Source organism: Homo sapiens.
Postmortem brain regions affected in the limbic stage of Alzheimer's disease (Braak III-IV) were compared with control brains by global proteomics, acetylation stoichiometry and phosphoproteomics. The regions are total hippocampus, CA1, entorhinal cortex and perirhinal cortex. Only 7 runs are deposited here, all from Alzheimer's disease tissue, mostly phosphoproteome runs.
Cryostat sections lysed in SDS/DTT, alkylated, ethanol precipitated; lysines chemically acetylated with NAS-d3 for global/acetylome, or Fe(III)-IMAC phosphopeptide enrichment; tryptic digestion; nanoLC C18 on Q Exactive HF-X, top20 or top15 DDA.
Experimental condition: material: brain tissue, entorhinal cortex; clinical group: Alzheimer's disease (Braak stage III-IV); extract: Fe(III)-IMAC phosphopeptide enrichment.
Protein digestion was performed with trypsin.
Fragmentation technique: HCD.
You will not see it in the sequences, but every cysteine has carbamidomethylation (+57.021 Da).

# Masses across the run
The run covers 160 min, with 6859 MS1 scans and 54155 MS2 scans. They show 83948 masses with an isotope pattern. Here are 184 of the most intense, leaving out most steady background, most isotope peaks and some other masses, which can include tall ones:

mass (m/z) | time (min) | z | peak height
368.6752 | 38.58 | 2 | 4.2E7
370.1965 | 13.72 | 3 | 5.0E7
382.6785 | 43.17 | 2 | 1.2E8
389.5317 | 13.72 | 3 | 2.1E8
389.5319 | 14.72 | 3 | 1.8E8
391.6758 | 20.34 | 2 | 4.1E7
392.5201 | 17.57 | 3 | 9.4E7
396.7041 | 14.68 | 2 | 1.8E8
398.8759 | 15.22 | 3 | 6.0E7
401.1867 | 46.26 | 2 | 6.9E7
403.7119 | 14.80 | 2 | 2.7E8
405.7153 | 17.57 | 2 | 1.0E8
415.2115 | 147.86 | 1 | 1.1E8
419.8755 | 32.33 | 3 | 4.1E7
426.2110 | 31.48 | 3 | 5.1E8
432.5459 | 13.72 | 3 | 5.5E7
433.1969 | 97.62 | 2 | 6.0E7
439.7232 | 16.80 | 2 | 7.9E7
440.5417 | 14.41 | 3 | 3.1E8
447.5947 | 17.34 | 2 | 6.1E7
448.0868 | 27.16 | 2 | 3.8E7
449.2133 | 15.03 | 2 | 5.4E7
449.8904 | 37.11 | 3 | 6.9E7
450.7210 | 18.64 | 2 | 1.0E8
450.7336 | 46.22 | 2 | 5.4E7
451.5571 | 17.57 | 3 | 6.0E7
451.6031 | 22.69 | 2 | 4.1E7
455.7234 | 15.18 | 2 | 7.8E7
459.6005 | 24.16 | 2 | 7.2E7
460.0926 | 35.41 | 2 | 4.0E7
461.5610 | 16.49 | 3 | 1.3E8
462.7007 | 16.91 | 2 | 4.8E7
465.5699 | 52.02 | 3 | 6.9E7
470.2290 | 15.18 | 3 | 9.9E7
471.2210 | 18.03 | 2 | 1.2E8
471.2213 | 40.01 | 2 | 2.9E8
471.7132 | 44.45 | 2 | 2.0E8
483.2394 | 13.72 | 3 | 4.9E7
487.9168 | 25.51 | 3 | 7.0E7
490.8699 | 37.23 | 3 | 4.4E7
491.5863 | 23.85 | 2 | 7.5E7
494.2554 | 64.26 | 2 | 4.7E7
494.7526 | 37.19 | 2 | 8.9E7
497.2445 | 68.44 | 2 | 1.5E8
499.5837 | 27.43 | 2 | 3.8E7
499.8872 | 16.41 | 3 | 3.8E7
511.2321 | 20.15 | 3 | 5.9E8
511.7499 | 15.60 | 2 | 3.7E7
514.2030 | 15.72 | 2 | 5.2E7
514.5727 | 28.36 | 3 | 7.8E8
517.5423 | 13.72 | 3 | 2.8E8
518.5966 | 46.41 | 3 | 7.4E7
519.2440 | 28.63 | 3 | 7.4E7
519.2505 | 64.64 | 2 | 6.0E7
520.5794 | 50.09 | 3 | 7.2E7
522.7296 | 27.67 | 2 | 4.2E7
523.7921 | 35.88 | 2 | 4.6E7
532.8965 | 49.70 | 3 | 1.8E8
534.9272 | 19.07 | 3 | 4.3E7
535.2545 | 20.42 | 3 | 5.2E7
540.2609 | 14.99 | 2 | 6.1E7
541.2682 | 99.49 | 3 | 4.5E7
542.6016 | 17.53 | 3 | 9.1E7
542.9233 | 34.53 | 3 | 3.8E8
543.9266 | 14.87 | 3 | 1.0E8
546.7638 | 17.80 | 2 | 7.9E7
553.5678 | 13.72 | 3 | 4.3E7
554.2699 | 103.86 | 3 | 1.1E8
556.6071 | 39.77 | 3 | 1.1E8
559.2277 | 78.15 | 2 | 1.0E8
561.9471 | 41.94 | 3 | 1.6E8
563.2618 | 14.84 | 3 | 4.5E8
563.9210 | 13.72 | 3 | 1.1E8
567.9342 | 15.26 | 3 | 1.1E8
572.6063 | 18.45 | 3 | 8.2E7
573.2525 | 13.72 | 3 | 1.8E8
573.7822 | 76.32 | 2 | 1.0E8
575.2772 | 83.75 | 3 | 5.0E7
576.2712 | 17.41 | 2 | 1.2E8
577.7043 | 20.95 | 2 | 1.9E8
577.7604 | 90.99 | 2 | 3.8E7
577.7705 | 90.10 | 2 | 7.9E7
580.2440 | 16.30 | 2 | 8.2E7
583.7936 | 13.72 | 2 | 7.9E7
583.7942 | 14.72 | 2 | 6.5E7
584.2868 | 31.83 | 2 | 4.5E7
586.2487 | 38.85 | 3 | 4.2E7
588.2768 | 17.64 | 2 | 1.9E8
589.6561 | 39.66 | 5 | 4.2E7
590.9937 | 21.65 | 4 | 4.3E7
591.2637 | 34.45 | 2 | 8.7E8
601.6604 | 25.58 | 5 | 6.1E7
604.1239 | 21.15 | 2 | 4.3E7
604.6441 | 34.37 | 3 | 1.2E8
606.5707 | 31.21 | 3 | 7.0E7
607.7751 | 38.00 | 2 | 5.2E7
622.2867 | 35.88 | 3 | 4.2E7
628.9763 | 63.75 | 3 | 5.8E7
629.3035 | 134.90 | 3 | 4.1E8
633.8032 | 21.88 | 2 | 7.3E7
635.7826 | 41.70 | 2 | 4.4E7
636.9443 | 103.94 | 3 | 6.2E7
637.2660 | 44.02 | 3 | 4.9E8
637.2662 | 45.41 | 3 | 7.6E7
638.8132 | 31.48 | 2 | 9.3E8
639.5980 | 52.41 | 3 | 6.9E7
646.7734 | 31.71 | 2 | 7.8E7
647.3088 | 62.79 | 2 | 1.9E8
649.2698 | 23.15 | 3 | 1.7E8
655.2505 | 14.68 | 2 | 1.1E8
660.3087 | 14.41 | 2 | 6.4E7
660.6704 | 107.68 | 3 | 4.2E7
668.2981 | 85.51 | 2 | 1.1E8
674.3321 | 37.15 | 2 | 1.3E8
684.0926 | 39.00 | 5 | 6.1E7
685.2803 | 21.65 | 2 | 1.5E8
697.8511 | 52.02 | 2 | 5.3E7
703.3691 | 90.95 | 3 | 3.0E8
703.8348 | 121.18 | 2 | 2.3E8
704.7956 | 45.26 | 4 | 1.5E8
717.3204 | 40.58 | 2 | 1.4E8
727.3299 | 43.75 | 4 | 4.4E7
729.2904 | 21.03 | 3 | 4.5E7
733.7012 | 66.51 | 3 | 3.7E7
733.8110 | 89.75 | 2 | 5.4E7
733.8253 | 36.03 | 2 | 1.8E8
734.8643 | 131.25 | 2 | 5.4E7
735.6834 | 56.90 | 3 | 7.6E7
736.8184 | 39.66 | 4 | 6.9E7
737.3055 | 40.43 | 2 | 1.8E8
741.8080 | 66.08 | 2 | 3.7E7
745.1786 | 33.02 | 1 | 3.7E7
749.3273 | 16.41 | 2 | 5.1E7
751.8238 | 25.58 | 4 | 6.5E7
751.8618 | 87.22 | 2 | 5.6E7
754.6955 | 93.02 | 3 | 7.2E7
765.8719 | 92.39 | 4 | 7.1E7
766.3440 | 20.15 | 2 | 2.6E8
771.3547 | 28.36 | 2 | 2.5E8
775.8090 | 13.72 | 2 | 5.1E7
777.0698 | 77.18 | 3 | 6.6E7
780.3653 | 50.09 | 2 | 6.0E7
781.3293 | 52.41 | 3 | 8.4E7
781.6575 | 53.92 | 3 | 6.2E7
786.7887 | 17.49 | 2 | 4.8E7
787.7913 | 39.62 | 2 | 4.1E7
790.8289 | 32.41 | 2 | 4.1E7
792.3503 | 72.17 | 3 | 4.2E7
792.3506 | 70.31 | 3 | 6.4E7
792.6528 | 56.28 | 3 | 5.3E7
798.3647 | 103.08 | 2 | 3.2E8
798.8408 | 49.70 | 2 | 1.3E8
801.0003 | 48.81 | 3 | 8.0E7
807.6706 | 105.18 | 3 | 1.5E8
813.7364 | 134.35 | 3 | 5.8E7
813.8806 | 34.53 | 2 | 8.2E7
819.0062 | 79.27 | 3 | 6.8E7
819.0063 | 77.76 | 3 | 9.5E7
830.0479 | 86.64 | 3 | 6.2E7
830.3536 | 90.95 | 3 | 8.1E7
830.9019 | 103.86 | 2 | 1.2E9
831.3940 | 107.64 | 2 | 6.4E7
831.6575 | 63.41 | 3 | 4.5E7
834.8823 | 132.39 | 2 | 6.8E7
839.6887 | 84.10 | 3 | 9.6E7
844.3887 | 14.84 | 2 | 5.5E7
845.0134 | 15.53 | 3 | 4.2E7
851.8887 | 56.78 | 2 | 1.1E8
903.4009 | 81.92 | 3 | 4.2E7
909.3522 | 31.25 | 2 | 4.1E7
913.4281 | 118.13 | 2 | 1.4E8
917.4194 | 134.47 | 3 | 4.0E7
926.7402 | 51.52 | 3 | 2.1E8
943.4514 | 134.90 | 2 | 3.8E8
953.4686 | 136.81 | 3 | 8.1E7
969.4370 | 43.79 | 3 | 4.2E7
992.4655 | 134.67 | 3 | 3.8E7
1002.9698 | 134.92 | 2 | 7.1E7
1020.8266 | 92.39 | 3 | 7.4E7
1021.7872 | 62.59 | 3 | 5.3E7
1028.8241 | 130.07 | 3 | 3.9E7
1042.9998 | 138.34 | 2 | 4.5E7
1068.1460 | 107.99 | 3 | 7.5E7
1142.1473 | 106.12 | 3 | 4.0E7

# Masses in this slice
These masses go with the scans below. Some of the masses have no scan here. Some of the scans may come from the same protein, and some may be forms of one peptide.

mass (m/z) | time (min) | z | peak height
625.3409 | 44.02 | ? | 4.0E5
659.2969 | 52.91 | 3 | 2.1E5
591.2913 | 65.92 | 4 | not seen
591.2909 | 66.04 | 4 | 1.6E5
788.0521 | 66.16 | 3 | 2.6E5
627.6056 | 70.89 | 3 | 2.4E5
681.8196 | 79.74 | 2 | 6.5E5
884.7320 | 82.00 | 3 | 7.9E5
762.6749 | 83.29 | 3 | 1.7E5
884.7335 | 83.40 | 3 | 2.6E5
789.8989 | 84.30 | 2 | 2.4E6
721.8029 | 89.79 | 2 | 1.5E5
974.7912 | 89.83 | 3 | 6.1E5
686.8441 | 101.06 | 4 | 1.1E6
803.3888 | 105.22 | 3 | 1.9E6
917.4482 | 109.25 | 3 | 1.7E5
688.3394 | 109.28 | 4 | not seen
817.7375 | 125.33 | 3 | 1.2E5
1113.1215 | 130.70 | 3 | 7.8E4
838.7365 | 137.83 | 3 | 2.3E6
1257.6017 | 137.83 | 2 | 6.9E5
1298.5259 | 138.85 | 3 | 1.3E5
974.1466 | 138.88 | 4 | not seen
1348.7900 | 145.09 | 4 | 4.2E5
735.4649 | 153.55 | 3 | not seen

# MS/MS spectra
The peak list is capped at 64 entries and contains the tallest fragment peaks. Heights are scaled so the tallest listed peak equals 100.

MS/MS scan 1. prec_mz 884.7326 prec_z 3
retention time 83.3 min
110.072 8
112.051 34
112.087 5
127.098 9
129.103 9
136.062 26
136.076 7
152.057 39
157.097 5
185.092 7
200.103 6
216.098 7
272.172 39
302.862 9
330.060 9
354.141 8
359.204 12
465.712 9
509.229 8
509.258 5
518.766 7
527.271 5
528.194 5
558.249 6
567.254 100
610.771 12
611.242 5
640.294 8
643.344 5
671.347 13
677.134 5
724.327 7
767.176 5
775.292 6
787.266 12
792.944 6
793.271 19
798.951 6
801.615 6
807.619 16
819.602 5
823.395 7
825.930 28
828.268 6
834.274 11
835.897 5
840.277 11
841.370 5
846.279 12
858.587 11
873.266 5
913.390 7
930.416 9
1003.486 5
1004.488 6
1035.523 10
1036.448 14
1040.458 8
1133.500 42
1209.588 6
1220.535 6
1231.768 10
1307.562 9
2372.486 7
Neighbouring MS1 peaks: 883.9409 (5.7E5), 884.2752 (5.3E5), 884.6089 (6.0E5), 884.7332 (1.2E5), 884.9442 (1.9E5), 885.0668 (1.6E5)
Peak labels:
| m/z | ion |
|---|---|
| 272.172 | y2 |
| 359.204 | y3 |
| 671.347 | y6 |
| 1036.448 | y9 |
| 1133.500 | y10 |
| 567.254 | y10²⁺ |
| 1220.535 | y11 |
| 610.771 | y11²⁺ |
| 1307.562 | y12 |
| 200.103 | b2 |
| 930.416 | b9 |
| 1035.523 | y10-H3PO4 |
| 558.249 | y10-H2O²⁺ |
| 1209.588 | y12-H3PO4 |
| 528.194 | b5-NH3 |
| 640.294 | b6-H2O |
| 841.370 | b8-H2O |
| 913.390 | b9-NH3 |
| 157.097 | internal SP-CO |
| 185.092 | internal SP |
| 216.098 | internal SQ |
| 112.087 | Imm-R-NH3 |
Candidate: QAEDTISNASSQLSSPPTS[+79.9663]PQSSPR (confidence 0.80) or QAEDTISNASSQLSSPPT[+79.9663]SPQSSPR (confidence 0.05)
Localization is not certain.
From: Rap guanine nucleotide exchange factor 2 (RAPGEF2, Q9Y4G8)

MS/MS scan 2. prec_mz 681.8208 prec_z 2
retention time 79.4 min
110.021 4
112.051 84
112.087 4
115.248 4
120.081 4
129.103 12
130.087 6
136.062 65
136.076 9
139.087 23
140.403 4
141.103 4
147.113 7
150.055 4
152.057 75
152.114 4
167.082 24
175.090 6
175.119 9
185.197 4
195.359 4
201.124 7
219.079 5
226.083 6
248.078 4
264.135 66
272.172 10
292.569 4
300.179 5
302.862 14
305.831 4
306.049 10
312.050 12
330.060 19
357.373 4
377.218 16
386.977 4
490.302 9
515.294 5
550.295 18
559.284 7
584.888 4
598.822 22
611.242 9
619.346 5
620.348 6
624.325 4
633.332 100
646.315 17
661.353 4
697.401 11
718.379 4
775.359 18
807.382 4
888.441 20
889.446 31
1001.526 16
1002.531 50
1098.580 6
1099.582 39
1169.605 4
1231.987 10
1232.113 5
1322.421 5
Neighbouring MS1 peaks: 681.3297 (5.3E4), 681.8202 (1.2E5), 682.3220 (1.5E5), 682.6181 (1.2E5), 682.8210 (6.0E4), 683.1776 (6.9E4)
Peak labels:
| m/z | ion |
|---|---|
| 175.119 | y1 |
| 559.284 | y5 |
| 646.315 | y6 |
| 775.359 | y7 |
| 888.441 | y8 |
| 1001.526 | y9 |
| 1098.580 | y10 |
| 167.082 | b2-H3PO4 |
| 264.135 | b3-H3PO4 |
| 377.218 | b4-H3PO4 |
| 490.302 | b5-H3PO4 |
| 619.346 | b6-H3PO4 |
| 112.087 | Imm-R-NH3 |
Candidate: S[+79.9663]PPLLESPDATR (confidence 0.99)
From: Sorting nexin-17 (SNX17, Q15036)

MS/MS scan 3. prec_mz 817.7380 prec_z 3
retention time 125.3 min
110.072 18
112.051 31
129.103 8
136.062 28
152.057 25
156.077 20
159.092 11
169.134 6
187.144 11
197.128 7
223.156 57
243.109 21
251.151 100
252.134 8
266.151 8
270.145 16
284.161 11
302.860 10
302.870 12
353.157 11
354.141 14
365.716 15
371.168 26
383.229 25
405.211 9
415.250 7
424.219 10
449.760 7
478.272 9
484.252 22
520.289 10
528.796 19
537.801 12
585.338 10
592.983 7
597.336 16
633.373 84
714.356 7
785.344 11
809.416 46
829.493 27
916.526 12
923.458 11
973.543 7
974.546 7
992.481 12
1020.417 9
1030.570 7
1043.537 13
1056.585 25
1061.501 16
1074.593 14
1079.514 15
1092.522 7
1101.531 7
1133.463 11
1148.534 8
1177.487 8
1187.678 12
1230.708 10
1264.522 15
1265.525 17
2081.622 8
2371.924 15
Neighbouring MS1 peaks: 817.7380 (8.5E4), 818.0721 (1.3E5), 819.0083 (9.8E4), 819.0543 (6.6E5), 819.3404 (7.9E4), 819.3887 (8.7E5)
Peak labels:
| m/z | ion |
|---|---|
| 156.077 | y1 |
| 243.109 | y2 |
| 371.168 | y3 |
| 484.252 | y4 |
| 597.336 | y5 |
| 809.416 | y7 |
| 405.211 | y7²⁺ |
| 923.458 | y8 |
| 1177.487 | y10 |
| 1264.522 | y11 |
| 251.151 | b2 |
| 520.289 | b5 |
| 633.373 | b6 |
| 365.716 | b7²⁺ |
| 829.493 | b8 |
| 415.250 | b8²⁺ |
| 916.526 | b9 |
| 973.543 | b10 |
| 1074.593 | b11 |
| 537.801 | b11²⁺ |
| 1187.678 | b12 |
| 353.157 | y3-H2O |
| 354.141 | y3-NH3 |
| 992.481 | y9-H3PO4 |
| 1079.514 | y10-H3PO4 |
| 1092.522 | y21-NH3²⁺ |
| 449.760 | b9-H2O²⁺ |
| 478.272 | b10-H2O²⁺ |
| 1056.585 | b11-H2O |
| 528.796 | b11-H2O²⁺ |
| 585.338 | b12-H2O²⁺ |
| 223.156 | a2 |
| 169.134 | internal PV-CO |
| 197.128 | internal PV |
| 252.134 | internal PTA-H2O |
| 266.151 | internal PVS-H2O |
| 270.145 | internal PTA |
| 284.161 | internal PVS |
| 383.229 | internal IPTA |
| 110.072 | Imm-H |
| 974.546 | b10+i |
| 1265.525 | y11+i |
Candidate: HIPTALPVSGTLSSS[+79.9663]NPDLLQSH (confidence 0.80) or HIPTALPVSGTLSS[+79.9663]SNPDLLQSH (confidence 0.20)
Localization is not certain.
From: Rap guanine nucleotide exchange factor 2 (RAPGEF2, Q9Y4G8)

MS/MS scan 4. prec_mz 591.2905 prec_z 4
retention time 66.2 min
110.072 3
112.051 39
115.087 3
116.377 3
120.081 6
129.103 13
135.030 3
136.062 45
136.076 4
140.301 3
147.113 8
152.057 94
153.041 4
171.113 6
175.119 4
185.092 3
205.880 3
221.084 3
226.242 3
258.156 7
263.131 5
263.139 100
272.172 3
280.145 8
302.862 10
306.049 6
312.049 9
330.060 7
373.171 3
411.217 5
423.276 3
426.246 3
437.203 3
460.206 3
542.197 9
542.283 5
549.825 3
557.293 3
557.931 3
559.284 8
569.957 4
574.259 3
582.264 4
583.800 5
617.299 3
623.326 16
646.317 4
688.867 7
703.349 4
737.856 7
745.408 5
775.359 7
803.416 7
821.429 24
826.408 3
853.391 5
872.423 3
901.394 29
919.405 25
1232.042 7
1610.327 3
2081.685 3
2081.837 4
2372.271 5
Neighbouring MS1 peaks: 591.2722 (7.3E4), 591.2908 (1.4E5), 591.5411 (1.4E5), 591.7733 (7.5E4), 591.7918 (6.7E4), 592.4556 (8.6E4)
Compared with scan 2, this peptide measures about 999.51 Da heavier. The peaks in common include scan 2's y1, y5, y6 and y7.
Peak labels:
| m/z | ion |
|---|---|
| 175.119 | y1 |
| 559.284 | y5 |
| 280.145 | y5²⁺ |
| 646.317 | y6 |
| 775.359 | y7 |
| 574.259 | b5 |
| 872.423 | b8 |
| 737.856 | b13²⁺ |
| 258.156 | y2-H2O |
| 583.800 | b11-H3PO4²⁺ |
| 688.867 | b13-H3PO4²⁺ |
| 745.408 | b14-H3PO4²⁺ |
Candidate: RSDSQQAVKS[+79.9663]PPLLESPDATR (confidence 0.90)
From: Sorting nexin-17 (SNX17, Q15036)

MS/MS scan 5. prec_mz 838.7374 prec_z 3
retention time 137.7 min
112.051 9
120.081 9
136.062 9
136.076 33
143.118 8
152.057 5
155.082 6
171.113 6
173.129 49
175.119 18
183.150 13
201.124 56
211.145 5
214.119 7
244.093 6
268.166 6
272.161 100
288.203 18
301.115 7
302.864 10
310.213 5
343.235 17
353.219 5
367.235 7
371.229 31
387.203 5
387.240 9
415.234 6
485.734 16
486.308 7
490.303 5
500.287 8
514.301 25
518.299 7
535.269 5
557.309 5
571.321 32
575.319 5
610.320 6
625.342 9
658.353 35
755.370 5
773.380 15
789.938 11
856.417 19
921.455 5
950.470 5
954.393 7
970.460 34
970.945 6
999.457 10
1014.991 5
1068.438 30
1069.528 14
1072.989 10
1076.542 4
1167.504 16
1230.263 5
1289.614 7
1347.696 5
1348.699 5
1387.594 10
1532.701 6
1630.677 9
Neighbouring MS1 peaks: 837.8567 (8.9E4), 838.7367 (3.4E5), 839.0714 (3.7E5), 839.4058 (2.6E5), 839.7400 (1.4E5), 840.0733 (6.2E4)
Peak labels:
| m/z | ion |
|---|---|
| 175.119 | y1 |
| 288.203 | y2 |
| 514.301 | y4 |
| 571.321 | y5 |
| 658.353 | y6 |
| 773.380 | y7 |
| 954.393 | y8 |
| 1068.438 | y9 |
| 1167.504 | y10 |
| 1387.594 | y12 |
| 1630.677 | y14 |
| 201.124 | b2 |
| 272.161 | b3 |
| 371.229 | b4 |
| 518.299 | b5 |
| 575.319 | b6 |
| 1347.696 | b13 |
| 755.370 | y7-H2O |
| 856.417 | y8-H3PO4 |
| 485.734 | y9-H3PO4²⁺ |
| 1069.528 | y10-H3PO4 |
| 535.269 | y10-H3PO4²⁺ |
| 1289.614 | y12-H3PO4 |
| 1532.701 | y14-H3PO4 |
| 921.455 | y17-H3PO4²⁺ |
| 353.219 | b4-H2O |
| 500.287 | b5-H2O |
| 557.309 | b6-H2O |
| 173.129 | a2 |
| 343.235 | a4 |
| 490.303 | a5 |
| 143.118 | internal AV-CO |
| 155.082 | internal GP |
| 171.113 | internal AV |
| 183.150 | internal PI-CO |
| 211.145 | internal PI |
| 214.119 | internal VN |
| 244.093 | internal NE |
| 268.166 | internal GPI |
| 301.115 | internal NEG |
| 310.213 | internal PIV |
| 367.235 | internal GPIV |
| 415.234 | internal FGPI |
| 610.320 | internal PIVNEG |
| 120.081 | Imm-F |
| 136.076 | Imm-Y |
| 1348.699 | b13+i |
Candidate: SIAVFGPIVNEGYVNT[+79.9663]DSGPELR (confidence 0.99)
From: Synaptogyrin-3 (SYNGR3, O43761)

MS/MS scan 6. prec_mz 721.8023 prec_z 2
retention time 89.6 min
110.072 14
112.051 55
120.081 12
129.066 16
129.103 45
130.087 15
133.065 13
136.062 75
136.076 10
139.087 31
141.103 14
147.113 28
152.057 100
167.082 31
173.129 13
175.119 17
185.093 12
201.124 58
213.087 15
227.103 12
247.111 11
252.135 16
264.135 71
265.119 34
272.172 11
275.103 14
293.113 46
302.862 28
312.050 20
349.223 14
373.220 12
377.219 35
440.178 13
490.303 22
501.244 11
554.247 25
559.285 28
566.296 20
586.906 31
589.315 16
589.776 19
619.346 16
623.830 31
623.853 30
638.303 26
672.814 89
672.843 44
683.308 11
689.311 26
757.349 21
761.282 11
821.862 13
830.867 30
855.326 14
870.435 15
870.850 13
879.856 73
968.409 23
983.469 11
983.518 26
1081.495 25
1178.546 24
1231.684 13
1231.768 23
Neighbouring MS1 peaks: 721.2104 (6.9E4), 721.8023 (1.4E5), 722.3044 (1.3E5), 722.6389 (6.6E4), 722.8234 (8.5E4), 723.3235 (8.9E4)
Against scan 2, the neutral mass is about 79.96 Da heavier. Shared peaks include scan 2's y1 and y5. Moved by the same mass: scan 2's y7 to 855.326, y8 to 968.409, y9 to 1081.495, y10 to 1178.546.
Peak labels:
| m/z | ion |
|---|---|
| 175.119 | y1 |
| 559.285 | y5 |
| 855.326 | y7 |
| 968.409 | y8 |
| 1081.495 | y9 |
| 1178.546 | y10 |
| 589.776 | y10²⁺ |
| 638.303 | y11²⁺ |
| 757.349 | y7-H3PO4 |
| 870.435 | y8-H3PO4 |
| 983.518 | y9-H3PO4 |
| 589.315 | y11-H3PO4²⁺ |
| 167.082 | b2-H3PO4 |
| 264.135 | b3-H3PO4 |
| 377.219 | b4-H3PO4 |
| 490.303 | b5-H3PO4 |
| 619.346 | b6-H3PO4 |
| 672.814 | prec-H3PO4²⁺ |
Candidate: S[+79.9663]PPLLES[+79.9663]PDATR (confidence 0.99)
From: Sorting nexin-17 (SNX17, Q15036)

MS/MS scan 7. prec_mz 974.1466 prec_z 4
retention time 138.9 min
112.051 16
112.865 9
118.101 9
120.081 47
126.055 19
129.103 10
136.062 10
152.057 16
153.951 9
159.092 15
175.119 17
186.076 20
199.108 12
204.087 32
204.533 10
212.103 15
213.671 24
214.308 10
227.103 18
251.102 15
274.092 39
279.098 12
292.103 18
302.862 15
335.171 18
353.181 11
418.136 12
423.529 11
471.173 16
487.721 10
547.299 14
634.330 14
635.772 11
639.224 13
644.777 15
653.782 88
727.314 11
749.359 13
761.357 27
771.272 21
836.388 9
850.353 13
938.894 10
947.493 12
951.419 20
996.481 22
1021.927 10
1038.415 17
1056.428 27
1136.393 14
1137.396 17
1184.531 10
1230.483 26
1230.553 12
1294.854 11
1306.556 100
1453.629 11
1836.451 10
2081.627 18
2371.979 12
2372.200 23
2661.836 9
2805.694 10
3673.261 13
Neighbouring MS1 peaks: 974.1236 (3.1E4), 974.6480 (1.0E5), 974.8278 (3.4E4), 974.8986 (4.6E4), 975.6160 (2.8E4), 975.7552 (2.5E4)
Peak labels:
| m/z | ion |
|---|---|
| 175.119 | y1 |
| 547.299 | y4 |
| 634.330 | y5 |
| 749.359 | y6 |
| 836.388 | y7 |
| 951.419 | y8 |
| 1306.556 | y11 |
| 653.782 | y11²⁺ |
| 1453.629 | y12 |
| 727.314 | y12²⁺ |
| 279.098 | b2 |
| 644.777 | y11-H2O²⁺ |
| 1056.428 | b11-H3PO4 |
| 1136.393 | b11-H2O |
| 251.102 | a2 |
| 353.181 | internal PPGT |
| 471.173 | internal PEED |
| 120.081 | Imm-F |
| 159.092 | Imm-W |
| 1137.396 | b11-H2O+i |
Candidate: DYSPGDS[+79.9663]PPGTPPAS[+79.9663]PPSSAWQTFPEEDSDSPQFR (confidence 0.35) or DYS[+79.9663]PGDSPPGTPPAS[+79.9663]PPSSAWQTFPEEDSDSPQFR (confidence 0.25) or DYSPGDS[+79.9663]PPGTPPASPPSS[+79.9663]AWQTFPEEDSDSPQFR (confidence 0.05) or DYSPGDS[+79.9663]PPGTPPASPPS[+79.9663]SAWQTFPEEDSDSPQFR (confidence 0.05) or another sequence or form (confidence 0.30)
Localization is not certain.
From: TBC1 domain family member 4 (TBC1D4, O60343), if the peptide is right

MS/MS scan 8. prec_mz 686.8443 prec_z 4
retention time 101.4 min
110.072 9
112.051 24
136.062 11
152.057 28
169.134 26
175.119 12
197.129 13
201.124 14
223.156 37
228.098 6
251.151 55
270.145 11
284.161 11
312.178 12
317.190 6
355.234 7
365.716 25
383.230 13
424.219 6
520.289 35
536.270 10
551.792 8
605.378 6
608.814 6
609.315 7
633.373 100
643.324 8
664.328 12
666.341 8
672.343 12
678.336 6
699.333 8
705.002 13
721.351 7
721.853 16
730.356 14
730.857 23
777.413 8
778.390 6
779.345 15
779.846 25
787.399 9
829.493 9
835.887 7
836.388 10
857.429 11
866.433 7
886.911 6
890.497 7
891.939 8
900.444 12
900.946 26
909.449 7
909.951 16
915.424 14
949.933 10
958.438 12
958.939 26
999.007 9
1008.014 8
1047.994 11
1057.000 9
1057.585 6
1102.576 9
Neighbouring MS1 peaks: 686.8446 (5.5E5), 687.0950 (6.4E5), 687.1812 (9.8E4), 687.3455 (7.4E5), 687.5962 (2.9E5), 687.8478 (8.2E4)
Peak labels:
| m/z | ion |
|---|---|
| 175.119 | y1 |
| 312.178 | y2 |
| 536.270 | y4 |
| 664.328 | y5 |
| 777.413 | y6 |
| 890.497 | y7 |
| 1102.576 | y9 |
| 551.792 | y9²⁺ |
| 608.814 | y10²⁺ |
| 779.345 | y13²⁺ |
| 835.887 | y14²⁺ |
| 958.438 | y17²⁺ |
| 251.151 | b2 |
| 520.289 | b5 |
| 633.373 | b6 |
| 317.190 | b6²⁺ |
| 365.716 | b7²⁺ |
| 829.493 | b8 |
| 643.324 | y11-H3PO4²⁺ |
| 730.356 | y13-H3PO4²⁺ |
| 909.449 | y17-H3PO4²⁺ |
| 949.933 | y17-NH3²⁺ |
| 1047.994 | y19-NH3²⁺ |
| 223.156 | a2 |
| 605.378 | a6 |
| 169.134 | internal PV-CO |
| 197.129 | internal PV |
| 201.124 | internal LS |
| 270.145 | internal PTA |
| 284.161 | internal PVS |
| 355.234 | internal LLQ |
| 383.230 | internal IPTA |
| 110.072 | Imm-H |
| 609.315 | y10²⁺+i |
| 730.857 | y13-H3PO4²⁺+i |
| 779.846 | y13²⁺+i |
| 836.388 | y14²⁺+i |
| 909.951 | y17-H3PO4²⁺+i |
| 958.939 | y17²⁺+i |
Candidate: HIPTALPVSGTLSSS[+79.9663]NPDLLQSHHR (confidence 0.85) or HIPTALPVSGTLS[+79.9663]SSNPDLLQSHHR (confidence 0.05) or HIPTALPVSGTLSS[+79.9663]SNPDLLQSHHR (confidence 0.05)
Localization is not certain.
From: Rap guanine nucleotide exchange factor 2 (RAPGEF2, Q9Y4G8)

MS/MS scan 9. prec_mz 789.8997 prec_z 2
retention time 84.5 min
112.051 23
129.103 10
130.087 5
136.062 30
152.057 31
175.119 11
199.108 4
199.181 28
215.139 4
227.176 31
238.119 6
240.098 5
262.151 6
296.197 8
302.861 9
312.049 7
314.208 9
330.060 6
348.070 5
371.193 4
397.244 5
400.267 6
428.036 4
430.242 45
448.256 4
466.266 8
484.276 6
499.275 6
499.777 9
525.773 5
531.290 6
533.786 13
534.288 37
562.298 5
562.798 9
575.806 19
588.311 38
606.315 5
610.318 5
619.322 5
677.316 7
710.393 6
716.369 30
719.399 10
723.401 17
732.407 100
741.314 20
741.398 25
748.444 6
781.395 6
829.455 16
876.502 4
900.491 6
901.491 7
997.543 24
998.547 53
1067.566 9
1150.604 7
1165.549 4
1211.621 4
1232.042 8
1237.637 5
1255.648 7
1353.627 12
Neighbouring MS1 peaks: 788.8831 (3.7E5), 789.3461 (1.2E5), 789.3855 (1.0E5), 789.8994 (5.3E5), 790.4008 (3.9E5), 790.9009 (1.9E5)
Peak labels:
| m/z | ion |
|---|---|
| 175.119 | y1 |
| 262.151 | y2 |
| 430.242 | y4 |
| 531.290 | y5 |
| 588.311 | y6 |
| 716.369 | y7 |
| 829.455 | y8 |
| 900.491 | y9 |
| 997.543 | y10 |
| 499.275 | y10²⁺ |
| 227.176 | b2 |
| 314.208 | b3 |
| 533.786 | y11-H3PO4²⁺ |
| 296.197 | b3-H2O |
| 397.244 | b4-H2O |
| 484.276 | b5-H3PO4 |
| 199.181 | a2 |
| 901.491 | y9+i |
Candidate: LLSTS[+79.9663]PALQGTPASR (confidence 0.95)
From: Neurochondrin (NCDN, Q9UBB6)

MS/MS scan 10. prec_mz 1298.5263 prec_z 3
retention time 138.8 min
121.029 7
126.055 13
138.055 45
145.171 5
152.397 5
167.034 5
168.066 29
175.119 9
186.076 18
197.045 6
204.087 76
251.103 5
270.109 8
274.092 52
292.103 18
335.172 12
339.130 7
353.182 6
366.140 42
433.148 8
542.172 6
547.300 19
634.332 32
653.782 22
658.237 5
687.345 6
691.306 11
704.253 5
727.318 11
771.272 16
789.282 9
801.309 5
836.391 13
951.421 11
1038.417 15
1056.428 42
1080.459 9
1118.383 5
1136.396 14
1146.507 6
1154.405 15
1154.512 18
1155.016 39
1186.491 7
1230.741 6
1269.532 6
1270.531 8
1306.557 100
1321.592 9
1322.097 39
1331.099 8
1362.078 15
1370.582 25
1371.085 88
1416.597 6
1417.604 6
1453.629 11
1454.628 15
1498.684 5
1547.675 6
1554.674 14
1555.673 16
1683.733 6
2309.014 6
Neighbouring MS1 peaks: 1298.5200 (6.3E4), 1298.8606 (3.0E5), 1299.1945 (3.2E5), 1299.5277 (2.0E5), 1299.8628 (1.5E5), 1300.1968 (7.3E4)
Peak labels:
| m/z | ion |
|---|---|
| 175.119 | y1 |
| 547.300 | y4 |
| 634.332 | y5 |
| 836.391 | y7 |
| 951.421 | y8 |
| 1080.459 | y9 |
| 1306.557 | y11 |
| 653.782 | y11²⁺ |
| 1453.629 | y12 |
| 727.318 | y12²⁺ |
| 1554.674 | y13 |
| 1154.512 | y20²⁺ |
| 1370.582 | y24²⁺ |
| 1154.405 | b11 |
| 1362.078 | y24-NH3²⁺ |
| 704.253 | b7-H3PO4 |
| 801.309 | b8-H3PO4 |
| 1056.428 | b11-H3PO4 |
| 1136.396 | b11-H2O |
| 251.103 | a2 |
| 270.109 | internal PGD |
| 353.182 | internal PPGT |
| 433.148 | internal PPAS[+79.9663] |
| 1155.016 | y20²⁺+i |
| 1454.628 | y12+i |
| 1555.673 | y13+i |
Candidate: DYSPGDS[+79.9663]PPGTPPAS[+79.9663]PPSSAWQTFPEEDSDSPQFR (confidence 0.60) or DYS[+79.9663]PGDSPPGTPPAS[+79.9663]PPSSAWQTFPEEDSDSPQFR (confidence 0.25) or another sequence or form (confidence 0.15)
Localization is not certain.
From: TBC1 domain family member 4 (TBC1D4, O60343)

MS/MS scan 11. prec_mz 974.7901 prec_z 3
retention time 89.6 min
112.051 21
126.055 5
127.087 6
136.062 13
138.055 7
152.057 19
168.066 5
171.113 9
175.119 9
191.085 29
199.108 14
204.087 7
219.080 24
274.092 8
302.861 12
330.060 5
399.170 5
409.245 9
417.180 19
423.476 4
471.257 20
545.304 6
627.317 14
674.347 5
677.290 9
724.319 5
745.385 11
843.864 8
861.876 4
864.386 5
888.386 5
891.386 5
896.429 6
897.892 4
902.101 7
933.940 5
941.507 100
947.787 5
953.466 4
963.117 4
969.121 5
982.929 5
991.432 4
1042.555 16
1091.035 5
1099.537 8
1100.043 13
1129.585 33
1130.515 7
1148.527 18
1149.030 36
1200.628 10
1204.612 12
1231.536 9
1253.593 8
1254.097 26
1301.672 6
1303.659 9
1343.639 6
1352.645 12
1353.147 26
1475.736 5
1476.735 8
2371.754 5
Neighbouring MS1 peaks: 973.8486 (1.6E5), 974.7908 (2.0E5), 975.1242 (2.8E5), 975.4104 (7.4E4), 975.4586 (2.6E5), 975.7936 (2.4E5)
Peak labels:
| m/z | ion |
|---|---|
| 175.119 | y1 |
| 545.304 | y4 |
| 674.347 | y5 |
| 745.385 | y6 |
| 941.507 | y8 |
| 471.257 | y8²⁺ |
| 1042.555 | y9 |
| 1129.585 | y10 |
| 1200.628 | y11 |
| 1301.672 | y12 |
| 1475.736 | y14 |
| 1148.527 | y21²⁺ |
| 1253.593 | y23²⁺ |
| 1352.645 | y25²⁺ |
| 902.101 | y25³⁺ |
| 219.080 | b2 |
| 417.180 | b4 |
| 627.317 | b6 |
| 724.319 | b13²⁺ |
| 861.876 | b16²⁺ |
| 991.432 | b19²⁺ |
| 1099.537 | y21-H3PO4²⁺ |
| 1204.612 | y23-H3PO4²⁺ |
| 1303.659 | y25-H3PO4²⁺ |
| 1343.639 | y25-H2O²⁺ |
| 399.170 | b4-H2O |
| 888.386 | b17-H2O²⁺ |
| 982.929 | b19-NH3²⁺ |
| 191.085 | a2 |
| 969.121 | prec-NH3³⁺ |
| 171.113 | internal VA |
| 199.108 | internal PT |
| 409.245 | internal PTPI |
| 1100.043 | y21-H3PO4²⁺+i |
| 1149.030 | y21²⁺+i |
| 1353.147 | y25²⁺+i |
| 1476.735 | y14+i |
Candidate: M[+15.9949]APTPIPTRSPS[+79.9663]DSSTASTPVAEQIER (confidence 0.55) or M[+15.9949]APTPIPTRS[+79.9663]PSDSSTASTPVAEQIER (confidence 0.30) or M[+15.9949]APTPIPT[+79.9663]RSPSDSSTASTPVAEQIER (confidence 0.15)
Localization is not certain.
From: Drebrin (DBN1, Q16643)

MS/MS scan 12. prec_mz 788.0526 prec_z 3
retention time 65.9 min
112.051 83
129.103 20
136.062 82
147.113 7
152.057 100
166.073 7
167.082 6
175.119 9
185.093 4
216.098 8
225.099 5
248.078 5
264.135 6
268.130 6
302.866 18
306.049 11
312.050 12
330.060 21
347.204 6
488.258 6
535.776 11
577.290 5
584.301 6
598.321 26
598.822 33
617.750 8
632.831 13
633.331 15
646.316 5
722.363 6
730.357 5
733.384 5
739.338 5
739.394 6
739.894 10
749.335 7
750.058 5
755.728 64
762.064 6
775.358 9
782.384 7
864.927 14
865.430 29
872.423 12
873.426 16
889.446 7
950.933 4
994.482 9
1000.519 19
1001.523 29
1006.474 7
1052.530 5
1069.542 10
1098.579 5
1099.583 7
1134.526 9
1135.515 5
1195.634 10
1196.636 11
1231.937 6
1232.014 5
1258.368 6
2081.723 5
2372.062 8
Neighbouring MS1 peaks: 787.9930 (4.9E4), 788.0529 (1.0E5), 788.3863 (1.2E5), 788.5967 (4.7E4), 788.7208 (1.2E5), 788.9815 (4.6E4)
The same neutral mass as scan 4, in a different charge state and at about the same time. Recurring here: that scan's b8, y1, y6 and y7.
Peak labels:
| m/z | ion |
|---|---|
| 175.119 | y1 |
| 347.204 | y3 |
| 646.316 | y6 |
| 775.358 | y7 |
| 1001.523 | y9 |
| 1098.579 | y10 |
| 1195.634 | y11 |
| 598.321 | y11²⁺ |
| 872.423 | b8 |
| 1000.519 | b9 |
| 632.831 | y12-H3PO4²⁺ |
| 1069.542 | b10-H3PO4 |
| 782.384 | prec-NH3³⁺ |
| 598.822 | y11²⁺+i |
| 633.331 | y12-H3PO4²⁺+i |
| 1196.636 | y11+i |
Candidate: RSDSQQAVKS[+79.9663]PPLLESPDATR (confidence 0.90)
From: Sorting nexin-17 (SNX17, Q15036)

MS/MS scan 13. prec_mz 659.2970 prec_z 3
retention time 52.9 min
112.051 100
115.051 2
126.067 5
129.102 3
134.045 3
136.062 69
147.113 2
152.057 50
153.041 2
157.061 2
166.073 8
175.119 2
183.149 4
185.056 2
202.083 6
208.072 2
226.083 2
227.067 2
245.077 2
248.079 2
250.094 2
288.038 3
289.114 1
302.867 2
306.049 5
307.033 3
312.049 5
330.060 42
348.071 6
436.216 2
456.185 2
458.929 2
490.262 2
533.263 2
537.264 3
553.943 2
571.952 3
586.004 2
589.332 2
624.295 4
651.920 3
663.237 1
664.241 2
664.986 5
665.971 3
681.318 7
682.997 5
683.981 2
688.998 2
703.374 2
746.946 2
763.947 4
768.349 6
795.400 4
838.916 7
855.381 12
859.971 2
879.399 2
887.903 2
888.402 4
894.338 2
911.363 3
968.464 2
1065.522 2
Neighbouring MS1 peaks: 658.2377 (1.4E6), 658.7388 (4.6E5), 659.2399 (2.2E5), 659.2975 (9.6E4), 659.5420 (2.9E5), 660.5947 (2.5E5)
Peak labels:
| m/z | ion |
|---|---|
| 175.119 | y1 |
| 436.216 | y4 |
| 537.264 | y5 |
| 624.295 | y6 |
| 681.318 | y7 |
| 768.349 | y8 |
| 855.381 | y9 |
| 968.464 | y10 |
| 1065.522 | y11 |
| 533.263 | y11²⁺ |
| 703.374 | y14²⁺ |
| 887.903 | y17²⁺ |
| 202.083 | b2 |
| 289.114 | b3 |
| 911.363 | b8 |
| 456.185 | b8²⁺ |
| 795.400 | y16-H3PO4²⁺ |
| 838.916 | y17-H3PO4²⁺ |
| 185.056 | b2-NH3 |
| 894.338 | b8-NH3 |
Candidate: SNSDS[+79.9663]ARLPISSGSTSSSR (confidence 0.95)
From: Adhesion G-protein coupled receptor G1 (ADGRG1, Q9Y653)

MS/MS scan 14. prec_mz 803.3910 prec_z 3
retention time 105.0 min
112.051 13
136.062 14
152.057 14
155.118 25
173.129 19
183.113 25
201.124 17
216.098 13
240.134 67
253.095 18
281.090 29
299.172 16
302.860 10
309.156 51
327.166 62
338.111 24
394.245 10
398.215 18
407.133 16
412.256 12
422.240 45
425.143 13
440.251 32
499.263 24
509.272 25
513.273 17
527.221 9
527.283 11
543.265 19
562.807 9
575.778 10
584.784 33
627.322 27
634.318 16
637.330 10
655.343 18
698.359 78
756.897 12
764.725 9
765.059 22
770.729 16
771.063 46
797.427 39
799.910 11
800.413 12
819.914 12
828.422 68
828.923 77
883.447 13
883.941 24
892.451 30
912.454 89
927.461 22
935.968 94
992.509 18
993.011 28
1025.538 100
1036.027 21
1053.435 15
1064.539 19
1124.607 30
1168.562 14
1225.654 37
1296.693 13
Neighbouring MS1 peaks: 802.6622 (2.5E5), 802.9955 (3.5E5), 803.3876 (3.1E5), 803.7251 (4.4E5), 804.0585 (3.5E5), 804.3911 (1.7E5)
Peak labels:
| m/z | ion |
|---|---|
| 398.215 | y4 |
| 499.263 | y5 |
| 627.322 | y6 |
| 698.359 | y7 |
| 797.427 | y8 |
| 912.454 | y9 |
| 1025.538 | y10 |
| 513.273 | y10²⁺ |
| 1124.607 | y11 |
| 562.807 | y11²⁺ |
| 1225.654 | y12 |
| 1296.693 | y13 |
| 799.910 | y16²⁺ |
| 828.422 | y17²⁺ |
| 892.451 | y18²⁺ |
| 935.968 | y19²⁺ |
| 992.509 | y20²⁺ |
| 1036.027 | y21²⁺ |
| 1064.539 | y22²⁺ |
| 281.090 | b2 |
| 338.111 | b3 |
| 425.143 | b4 |
| 819.914 | y17-NH3²⁺ |
| 883.447 | y18-H2O²⁺ |
| 883.941 | y18-NH3²⁺ |
| 927.461 | y19-NH3²⁺ |
| 183.113 | b2-H3PO4 |
| 240.134 | b3-H3PO4 |
| 327.166 | b4-H3PO4 |
| 407.133 | b4-H2O |
| 440.251 | b5-H3PO4 |
| 527.283 | b6-H3PO4 |
| 655.343 | b7-H3PO4 |
| 253.095 | a2 |
| 770.729 | prec-H3PO4³⁺ |
| 173.129 | internal SL-CO |
| 201.124 | internal SL |
| 216.098 | internal SQ |
| 299.172 | internal VAQ |
| 800.413 | y16²⁺+i |
| 828.923 | y17²⁺+i |
| 993.011 | y20²⁺+i |
Candidate: S[+79.9663]LGSLSQGSTNATVLDVAQTGGHK (confidence 0.99)
From: Rap guanine nucleotide exchange factor 2 (RAPGEF2, Q9Y4G8)

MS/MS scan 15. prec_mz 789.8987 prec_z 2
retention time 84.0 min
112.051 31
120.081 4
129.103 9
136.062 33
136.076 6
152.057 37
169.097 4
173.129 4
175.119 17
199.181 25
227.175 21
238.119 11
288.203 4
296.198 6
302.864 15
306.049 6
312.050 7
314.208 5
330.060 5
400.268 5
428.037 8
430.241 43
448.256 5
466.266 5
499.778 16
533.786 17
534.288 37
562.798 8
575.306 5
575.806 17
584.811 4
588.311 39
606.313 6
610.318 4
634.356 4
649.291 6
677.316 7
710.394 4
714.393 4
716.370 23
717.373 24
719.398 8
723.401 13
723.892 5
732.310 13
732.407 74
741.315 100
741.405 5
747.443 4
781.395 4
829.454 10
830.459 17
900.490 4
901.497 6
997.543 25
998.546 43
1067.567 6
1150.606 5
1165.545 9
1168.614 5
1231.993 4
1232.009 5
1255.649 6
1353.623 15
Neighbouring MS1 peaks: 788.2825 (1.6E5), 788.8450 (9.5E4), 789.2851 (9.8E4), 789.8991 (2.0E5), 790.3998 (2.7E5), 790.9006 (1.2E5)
The same precursor as scan 9. Recurring here: that scan's b3, y1, y4, y6, y7, y8, y9 and y10.
Peak labels:
| m/z | ion |
|---|---|
| 175.119 | y1 |
| 430.241 | y4 |
| 588.311 | y6 |
| 716.370 | y7 |
| 829.454 | y8 |
| 900.490 | y9 |
| 997.543 | y10 |
| 227.175 | b2 |
| 314.208 | b3 |
| 533.786 | y11-H3PO4²⁺ |
| 296.198 | b3-H2O |
| 199.181 | a2 |
Candidate: LLSTS[+79.9663]PALQGTPASR (confidence 0.95)
From: Neurochondrin (NCDN, Q9UBB6)

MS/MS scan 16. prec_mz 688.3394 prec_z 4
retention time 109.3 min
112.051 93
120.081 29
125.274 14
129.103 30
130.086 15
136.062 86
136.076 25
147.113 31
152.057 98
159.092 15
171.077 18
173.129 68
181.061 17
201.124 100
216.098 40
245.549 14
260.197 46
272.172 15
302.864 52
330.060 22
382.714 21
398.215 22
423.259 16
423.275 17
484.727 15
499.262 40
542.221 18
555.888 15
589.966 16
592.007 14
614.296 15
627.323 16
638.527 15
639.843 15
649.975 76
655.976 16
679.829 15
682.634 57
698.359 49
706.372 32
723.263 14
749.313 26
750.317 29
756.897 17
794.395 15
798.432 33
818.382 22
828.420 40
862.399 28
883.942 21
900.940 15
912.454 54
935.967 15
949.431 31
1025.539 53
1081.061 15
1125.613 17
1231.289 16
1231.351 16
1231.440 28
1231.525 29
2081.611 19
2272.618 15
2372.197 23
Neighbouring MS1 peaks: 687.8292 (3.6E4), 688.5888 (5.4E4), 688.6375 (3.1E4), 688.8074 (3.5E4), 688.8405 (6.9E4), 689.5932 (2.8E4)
Against scan 14, the neutral mass is about 342.18 Da heavier. The peaks in common include scan 14's y4, y5, y6, y7, y9, y10, y17²⁺ and y19²⁺.
Peak labels:
| m/z | ion |
|---|---|
| 147.113 | y1 |
| 398.215 | y4 |
| 499.262 | y5 |
| 627.323 | y6 |
| 698.359 | y7 |
| 912.454 | y9 |
| 1025.539 | y10 |
| 828.420 | y17²⁺ |
| 935.967 | y19²⁺ |
| 129.103 | y1-H2O |
| 130.086 | y1-NH3 |
| 639.843 | y13-H2O²⁺ |
| 883.942 | y18-NH3²⁺ |
| 749.313 | b6-H2O |
| 862.399 | b7-H2O |
| 949.431 | b8-H2O |
| 216.098 | internal TGG |
| 159.092 | Imm-W |
Candidate: WRS[+79.9663]LGSLSQGSTNATVLDVAQTGGHK (confidence 0.80) or WRSLGS[+79.9663]LSQGSTNATVLDVAQTGGHK (confidence 0.10)
Localization is not certain.
From: Rap guanine nucleotide exchange factor 2 (RAPGEF2, Q9Y4G8)

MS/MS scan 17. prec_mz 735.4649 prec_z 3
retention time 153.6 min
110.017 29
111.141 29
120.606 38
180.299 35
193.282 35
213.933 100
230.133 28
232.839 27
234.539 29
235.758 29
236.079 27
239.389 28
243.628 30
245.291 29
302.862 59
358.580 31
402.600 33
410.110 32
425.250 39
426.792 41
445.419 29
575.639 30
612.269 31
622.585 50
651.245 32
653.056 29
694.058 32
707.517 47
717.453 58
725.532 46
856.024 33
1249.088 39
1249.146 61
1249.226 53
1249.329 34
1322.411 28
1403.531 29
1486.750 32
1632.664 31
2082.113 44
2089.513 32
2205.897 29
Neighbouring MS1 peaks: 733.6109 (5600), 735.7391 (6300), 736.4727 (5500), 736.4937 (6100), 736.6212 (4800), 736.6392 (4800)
Peak labels: none
Candidate: unassigned

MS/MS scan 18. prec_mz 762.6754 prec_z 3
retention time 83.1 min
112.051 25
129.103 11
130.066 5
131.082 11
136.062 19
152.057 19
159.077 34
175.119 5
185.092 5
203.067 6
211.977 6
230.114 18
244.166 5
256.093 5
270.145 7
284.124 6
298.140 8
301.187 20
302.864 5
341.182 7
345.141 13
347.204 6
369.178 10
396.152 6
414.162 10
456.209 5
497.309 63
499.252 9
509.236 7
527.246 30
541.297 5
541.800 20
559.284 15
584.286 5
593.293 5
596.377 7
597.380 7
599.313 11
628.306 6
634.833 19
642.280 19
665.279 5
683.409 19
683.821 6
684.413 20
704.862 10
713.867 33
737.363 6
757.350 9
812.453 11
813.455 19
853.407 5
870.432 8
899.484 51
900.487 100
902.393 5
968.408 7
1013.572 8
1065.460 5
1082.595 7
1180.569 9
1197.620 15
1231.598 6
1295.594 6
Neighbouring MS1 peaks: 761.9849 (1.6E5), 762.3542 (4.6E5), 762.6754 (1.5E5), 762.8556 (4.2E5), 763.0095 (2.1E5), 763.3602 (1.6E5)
Against scan 6, the neutral mass is about 843.41 Da heavier. The peaks in common include that scan's y1, y5 and y8.
Peak labels:
| m/z | ion |
|---|---|
| 175.119 | y1 |
| 347.204 | y3 |
| 559.284 | y5 |
| 968.408 | y8 |
| 203.067 | b2 |
| 628.306 | y6-H3PO4 |
| 757.350 | y7-H3PO4 |
| 870.432 | y8-H3PO4 |
Candidate: SDSQQAVKS[+79.9663]PPLLES[+79.9663]PDATR (confidence 0.85) or another sequence or form (confidence 0.15)
From: Sorting nexin-17 (SNX17, Q15036)

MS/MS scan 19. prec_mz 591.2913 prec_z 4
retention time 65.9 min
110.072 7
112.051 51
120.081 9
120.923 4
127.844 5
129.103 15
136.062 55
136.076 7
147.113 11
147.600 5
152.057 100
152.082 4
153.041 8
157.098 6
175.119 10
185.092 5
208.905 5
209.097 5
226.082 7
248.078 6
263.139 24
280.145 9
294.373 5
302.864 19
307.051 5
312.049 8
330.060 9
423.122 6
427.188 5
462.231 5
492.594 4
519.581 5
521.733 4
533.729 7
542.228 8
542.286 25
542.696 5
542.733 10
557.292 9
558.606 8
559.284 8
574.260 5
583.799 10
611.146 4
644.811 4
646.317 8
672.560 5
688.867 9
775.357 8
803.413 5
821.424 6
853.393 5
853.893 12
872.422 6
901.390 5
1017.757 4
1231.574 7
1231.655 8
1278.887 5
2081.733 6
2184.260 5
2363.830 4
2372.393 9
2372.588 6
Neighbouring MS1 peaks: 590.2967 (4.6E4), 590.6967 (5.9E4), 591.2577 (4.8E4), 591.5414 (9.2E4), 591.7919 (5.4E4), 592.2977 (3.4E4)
Same neutral mass as scan 12, at another charge and at about the same time. The peaks in common include that scan's b8, y1, y6 and y7.
Peak labels:
| m/z | ion |
|---|---|
| 175.119 | y1 |
| 462.231 | y4 |
| 559.284 | y5 |
| 280.145 | y5²⁺ |
| 646.317 | y6 |
| 775.357 | y7 |
| 574.260 | b5 |
| 872.422 | b8 |
| 583.799 | b11-H3PO4²⁺ |
| 688.867 | b13-H3PO4²⁺ |
Candidate: RSDSQQAVKS[+79.9663]PPLLESPDATR (confidence 0.90)
From: Sorting nexin-17 (SNX17, Q15036)

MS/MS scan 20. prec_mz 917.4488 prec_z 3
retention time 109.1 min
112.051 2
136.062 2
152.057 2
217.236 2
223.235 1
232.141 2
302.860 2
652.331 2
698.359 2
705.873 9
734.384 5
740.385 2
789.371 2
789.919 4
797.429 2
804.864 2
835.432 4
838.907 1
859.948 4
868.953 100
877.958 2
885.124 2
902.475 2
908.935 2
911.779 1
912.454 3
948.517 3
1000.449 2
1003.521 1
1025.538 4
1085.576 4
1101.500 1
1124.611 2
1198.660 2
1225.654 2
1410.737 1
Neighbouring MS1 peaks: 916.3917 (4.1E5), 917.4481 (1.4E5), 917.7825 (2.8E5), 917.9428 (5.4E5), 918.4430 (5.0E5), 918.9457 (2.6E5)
Peak labels:
| m/z | ion |
|---|---|
| 698.359 | y7 |
| 797.429 | y8 |
| 912.454 | y9 |
| 1025.538 | y10 |
| 1124.611 | y11 |
| 1225.654 | y12 |
| 1410.737 | y14 |
| 705.873 | y14²⁺ |
| 804.864 | b15-H2O²⁺ |
| 911.779 | prec-NH3³⁺ |
Candidate: WRS[+79.9663]LGSLSQGSTNATVLDVAQTGGHK (confidence 0.25) or WRSLGS[+79.9663]LSQGSTNATVLDVAQTGGHK (confidence 0.25) or WRSLGSLS[+79.9663]QGSTNATVLDVAQTGGHK (confidence 0.20) or WRSLGSLSQGS[+79.9663]TNATVLDVAQTGGHK (confidence 0.10) or another sequence or form (confidence 0.20)
Localization is not certain.
From: Rap guanine nucleotide exchange factor 2 (RAPGEF2, Q9Y4G8), if the peptide is right

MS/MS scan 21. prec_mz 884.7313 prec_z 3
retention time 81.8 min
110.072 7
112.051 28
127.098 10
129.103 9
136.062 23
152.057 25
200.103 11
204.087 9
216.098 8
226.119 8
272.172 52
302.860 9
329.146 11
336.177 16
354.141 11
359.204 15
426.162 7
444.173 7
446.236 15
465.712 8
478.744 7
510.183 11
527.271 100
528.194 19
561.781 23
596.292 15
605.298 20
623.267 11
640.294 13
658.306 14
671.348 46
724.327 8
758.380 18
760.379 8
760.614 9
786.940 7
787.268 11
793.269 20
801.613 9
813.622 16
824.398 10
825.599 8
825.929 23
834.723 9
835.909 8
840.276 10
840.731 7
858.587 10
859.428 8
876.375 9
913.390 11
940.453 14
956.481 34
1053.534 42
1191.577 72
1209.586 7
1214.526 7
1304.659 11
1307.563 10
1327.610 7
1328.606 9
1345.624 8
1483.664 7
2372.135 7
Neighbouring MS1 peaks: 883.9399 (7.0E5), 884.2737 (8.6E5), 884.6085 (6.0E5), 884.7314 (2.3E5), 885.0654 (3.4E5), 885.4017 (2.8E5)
Peak labels:
| m/z | ion |
|---|---|
| 272.172 | y2 |
| 359.204 | y3 |
| 446.236 | y4 |
| 671.348 | y6 |
| 336.177 | y6²⁺ |
| 758.380 | y7 |
| 859.428 | y8 |
| 956.481 | y9 |
| 478.744 | y9²⁺ |
| 1053.534 | y10 |
| 527.271 | y10²⁺ |
| 1307.563 | y12 |
| 200.103 | b2 |
| 329.146 | b3 |
| 444.173 | b4 |
| 658.306 | b6 |
| 1345.624 | b13 |
| 561.781 | y11-H3PO4²⁺ |
| 1209.586 | y12-H3PO4 |
| 605.298 | y12-H3PO4²⁺ |
| 426.162 | b4-H2O |
| 528.194 | b5-NH3 |
| 640.294 | b6-H2O |
| 913.390 | b9-NH3 |
| 1214.526 | b12-H2O |
| 1327.610 | b13-H2O |
| 1328.606 | b13-NH3 |
| 216.098 | internal SQ |
| 226.119 | internal PQ |
Candidate: QAEDTISNASSQLSS[+79.9663]PPTSPQSSPR (confidence 0.98)
From: Rap guanine nucleotide exchange factor 2 (RAPGEF2, Q9Y4G8)

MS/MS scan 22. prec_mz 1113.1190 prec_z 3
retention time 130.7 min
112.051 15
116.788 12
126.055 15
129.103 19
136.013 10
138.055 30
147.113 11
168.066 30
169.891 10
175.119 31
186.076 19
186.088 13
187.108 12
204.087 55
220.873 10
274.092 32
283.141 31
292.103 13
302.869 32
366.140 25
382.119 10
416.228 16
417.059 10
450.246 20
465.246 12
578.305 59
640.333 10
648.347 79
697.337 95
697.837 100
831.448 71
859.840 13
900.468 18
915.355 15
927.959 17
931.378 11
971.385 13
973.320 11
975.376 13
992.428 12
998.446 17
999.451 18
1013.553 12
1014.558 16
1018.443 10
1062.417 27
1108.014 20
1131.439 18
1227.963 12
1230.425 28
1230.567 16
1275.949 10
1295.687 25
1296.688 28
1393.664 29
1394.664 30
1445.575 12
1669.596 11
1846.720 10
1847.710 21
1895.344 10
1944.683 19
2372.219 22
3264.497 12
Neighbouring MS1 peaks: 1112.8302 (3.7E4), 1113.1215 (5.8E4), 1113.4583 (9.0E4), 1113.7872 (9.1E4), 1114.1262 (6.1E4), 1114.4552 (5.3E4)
Peak labels:
| m/z | ion |
|---|---|
| 175.119 | y1 |
| 450.246 | y3 |
| 578.305 | y4 |
| 831.448 | y7 |
| 416.228 | y7²⁺ |
| 998.446 | y8 |
| 1393.664 | y12 |
| 697.337 | y12²⁺ |
| 915.355 | b8 |
| 1062.417 | b9 |
| 1944.683 | b17 |
| 900.468 | y8-H3PO4 |
| 1013.553 | y9-H3PO4 |
| 1295.687 | y12-H3PO4 |
| 648.347 | y12-H3PO4²⁺ |
| 1131.439 | b10-H3PO4 |
| 1846.720 | b17-H3PO4 |
| 283.141 | internal PGQ |
| 697.837 | y12²⁺+i |
| 999.451 | y8+i |
| 1296.688 | y12-H3PO4+i |
| 1394.664 | y12+i |
| 1847.710 | b17-H3PO4+i |
Candidate: DPPQECSTFS[+79.9663]PTDSGEEPGQLS[+79.9663]PGVQFQR (confidence 0.60) or DPPQECSTFSPTDS[+79.9663]GEEPGQLS[+79.9663]PGVQFQR (confidence 0.20) or DPPQECSTFSPT[+79.9663]DSGEEPGQLS[+79.9663]PGVQFQR (confidence 0.10)
Localization is not certain.
From: Cyclin-dependent kinase 18 (CDK18, Q07002)

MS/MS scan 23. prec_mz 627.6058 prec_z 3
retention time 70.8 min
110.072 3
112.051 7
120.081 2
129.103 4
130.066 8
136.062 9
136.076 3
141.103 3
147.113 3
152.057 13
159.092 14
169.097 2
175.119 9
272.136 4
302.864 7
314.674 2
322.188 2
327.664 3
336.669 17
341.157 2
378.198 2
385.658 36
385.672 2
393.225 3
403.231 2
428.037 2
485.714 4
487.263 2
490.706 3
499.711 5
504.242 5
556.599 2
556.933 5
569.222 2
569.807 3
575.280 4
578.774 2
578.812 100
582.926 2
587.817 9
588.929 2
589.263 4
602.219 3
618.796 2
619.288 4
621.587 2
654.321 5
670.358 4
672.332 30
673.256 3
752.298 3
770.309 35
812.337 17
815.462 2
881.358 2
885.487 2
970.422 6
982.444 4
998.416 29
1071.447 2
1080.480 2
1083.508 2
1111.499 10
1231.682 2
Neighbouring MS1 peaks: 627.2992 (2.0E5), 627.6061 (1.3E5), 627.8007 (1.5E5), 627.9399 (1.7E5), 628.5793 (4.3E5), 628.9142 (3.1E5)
Peak labels:
| m/z | ion |
|---|---|
| 147.113 | y1 |
| 602.219 | y6 |
| 673.256 | y7 |
| 770.309 | y8 |
| 385.658 | y8²⁺ |
| 322.188 | b3 |
| 393.225 | b4 |
| 812.337 | b8 |
| 998.416 | b9 |
| 499.711 | b9²⁺ |
| 1111.499 | b10 |
| 129.103 | y1-H2O |
| 504.242 | y6-H3PO4 |
| 575.280 | y7-H3PO4 |
| 672.332 | y8-H3PO4 |
| 752.298 | y8-H2O |
| 336.669 | y8-H3PO4²⁺ |
| 490.706 | b9-H2O²⁺ |
| 970.422 | a9 |
| 1083.508 | a10 |
| 141.103 | internal PA-CO |
| 169.097 | internal PA |
| 110.072 | Imm-H |
| 159.092 | Imm-W |
Candidate: LAHACGSDWIPAGSS[+79.9663]GSK (confidence 0.30) or LAHACGSDWIPAGSSGS[+79.9663]K (confidence 0.30) or LAHACGSDWIPAGS[+79.9663]SGSK (confidence 0.25)
Localization is not certain.
From: Neurochondrin (NCDN, Q9UBB6)

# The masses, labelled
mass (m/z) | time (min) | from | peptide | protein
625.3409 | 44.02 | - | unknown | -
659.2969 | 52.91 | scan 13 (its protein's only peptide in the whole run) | SNSDS[+79.9663]ARLPISSGSTSSSR | ADGRG1 (rests on one peptide)
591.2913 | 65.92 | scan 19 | RSDSQQAVKS[+79.9663]PPLLESPDATR | SNX17
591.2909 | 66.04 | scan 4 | RSDSQQAVKS[+79.9663]PPLLESPDATR | SNX17
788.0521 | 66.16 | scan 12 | RSDSQQAVKS[+79.9663]PPLLESPDATR | SNX17
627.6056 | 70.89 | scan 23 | LAHACGSDWIPAGSS[+79.9663]GSK (site uncertain) | NCDN
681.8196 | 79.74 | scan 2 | S[+79.9663]PPLLESPDATR | SNX17
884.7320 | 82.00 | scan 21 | QAEDTISNASSQLSS[+79.9663]PPTSPQSSPR | RAPGEF2
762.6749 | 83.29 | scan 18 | SDSQQAVKS[+79.9663]PPLLES[+79.9663]PDATR | SNX17
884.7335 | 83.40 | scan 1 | QAEDTISNASSQLSSPPTS[+79.9663]PQSSPR (site uncertain) | RAPGEF2
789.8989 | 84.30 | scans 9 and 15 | LLSTS[+79.9663]PALQGTPASR | NCDN
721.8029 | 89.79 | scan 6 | S[+79.9663]PPLLES[+79.9663]PDATR | SNX17
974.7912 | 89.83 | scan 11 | M[+15.9949]APTPIPTRSPS[+79.9663]DSSTASTPVAEQIER (site uncertain) | DBN1
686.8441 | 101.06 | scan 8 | HIPTALPVSGTLSSS[+79.9663]NPDLLQSHHR (site uncertain) | RAPGEF2
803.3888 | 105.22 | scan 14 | S[+79.9663]LGSLSQGSTNATVLDVAQTGGHK | RAPGEF2
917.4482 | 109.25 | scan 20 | WRS[+79.9663]LGSLSQGSTNATVLDVAQTGGHK (only a guess) | RAPGEF2, if the peptide is right
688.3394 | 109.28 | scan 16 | WRS[+79.9663]LGSLSQGSTNATVLDVAQTGGHK (site uncertain) | RAPGEF2
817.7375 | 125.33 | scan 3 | HIPTALPVSGTLSSS[+79.9663]NPDLLQSH (site uncertain) | RAPGEF2
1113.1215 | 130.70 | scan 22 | DPPQECSTFS[+79.9663]PTDSGEEPGQLS[+79.9663]PGVQFQR (site uncertain) | CDK18
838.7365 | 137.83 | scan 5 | SIAVFGPIVNEGYVNT[+79.9663]DSGPELR | SYNGR3
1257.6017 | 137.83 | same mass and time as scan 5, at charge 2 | SIAVFGPIVNEGYVNT[+79.9663]DSGPELR | SYNGR3
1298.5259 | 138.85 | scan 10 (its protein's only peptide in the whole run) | DYSPGDS[+79.9663]PPGTPPAS[+79.9663]PPSSAWQTFPEEDSDSPQFR (site uncertain) | TBC1D4 (rests on one peptide)
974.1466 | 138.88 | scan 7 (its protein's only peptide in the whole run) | DYSPGDS[+79.9663]PPGTPPAS[+79.9663]PPSSAWQTFPEEDSDSPQFR (only a guess) | TBC1D4, if the peptide is right (rests on one peptide)
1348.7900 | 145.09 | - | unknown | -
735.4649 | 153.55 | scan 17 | unknown | -

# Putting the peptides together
- Scans 1, 3, 8, 14, 16 and 21: 5 peptides of Rap guanine nucleotide exchange factor 2 (RAPGEF2, Q9Y4G8). These scans cover residues 571-595, 928-953 and 1102-1126 of its 1499 residues. Scan 20 may belong here too.
- Scans 2, 4, 6, 12, 18 and 19: 3 peptides of Sorting nexin-17 (SNX17, Q15036). These scans cover residues 406-426 of its 470 residues.
- Scans 9, 15 and 23: 2 peptides of Neurochondrin (NCDN, Q9UBB6). These scans cover residues 288-305 and 579-593 of its 729 residues.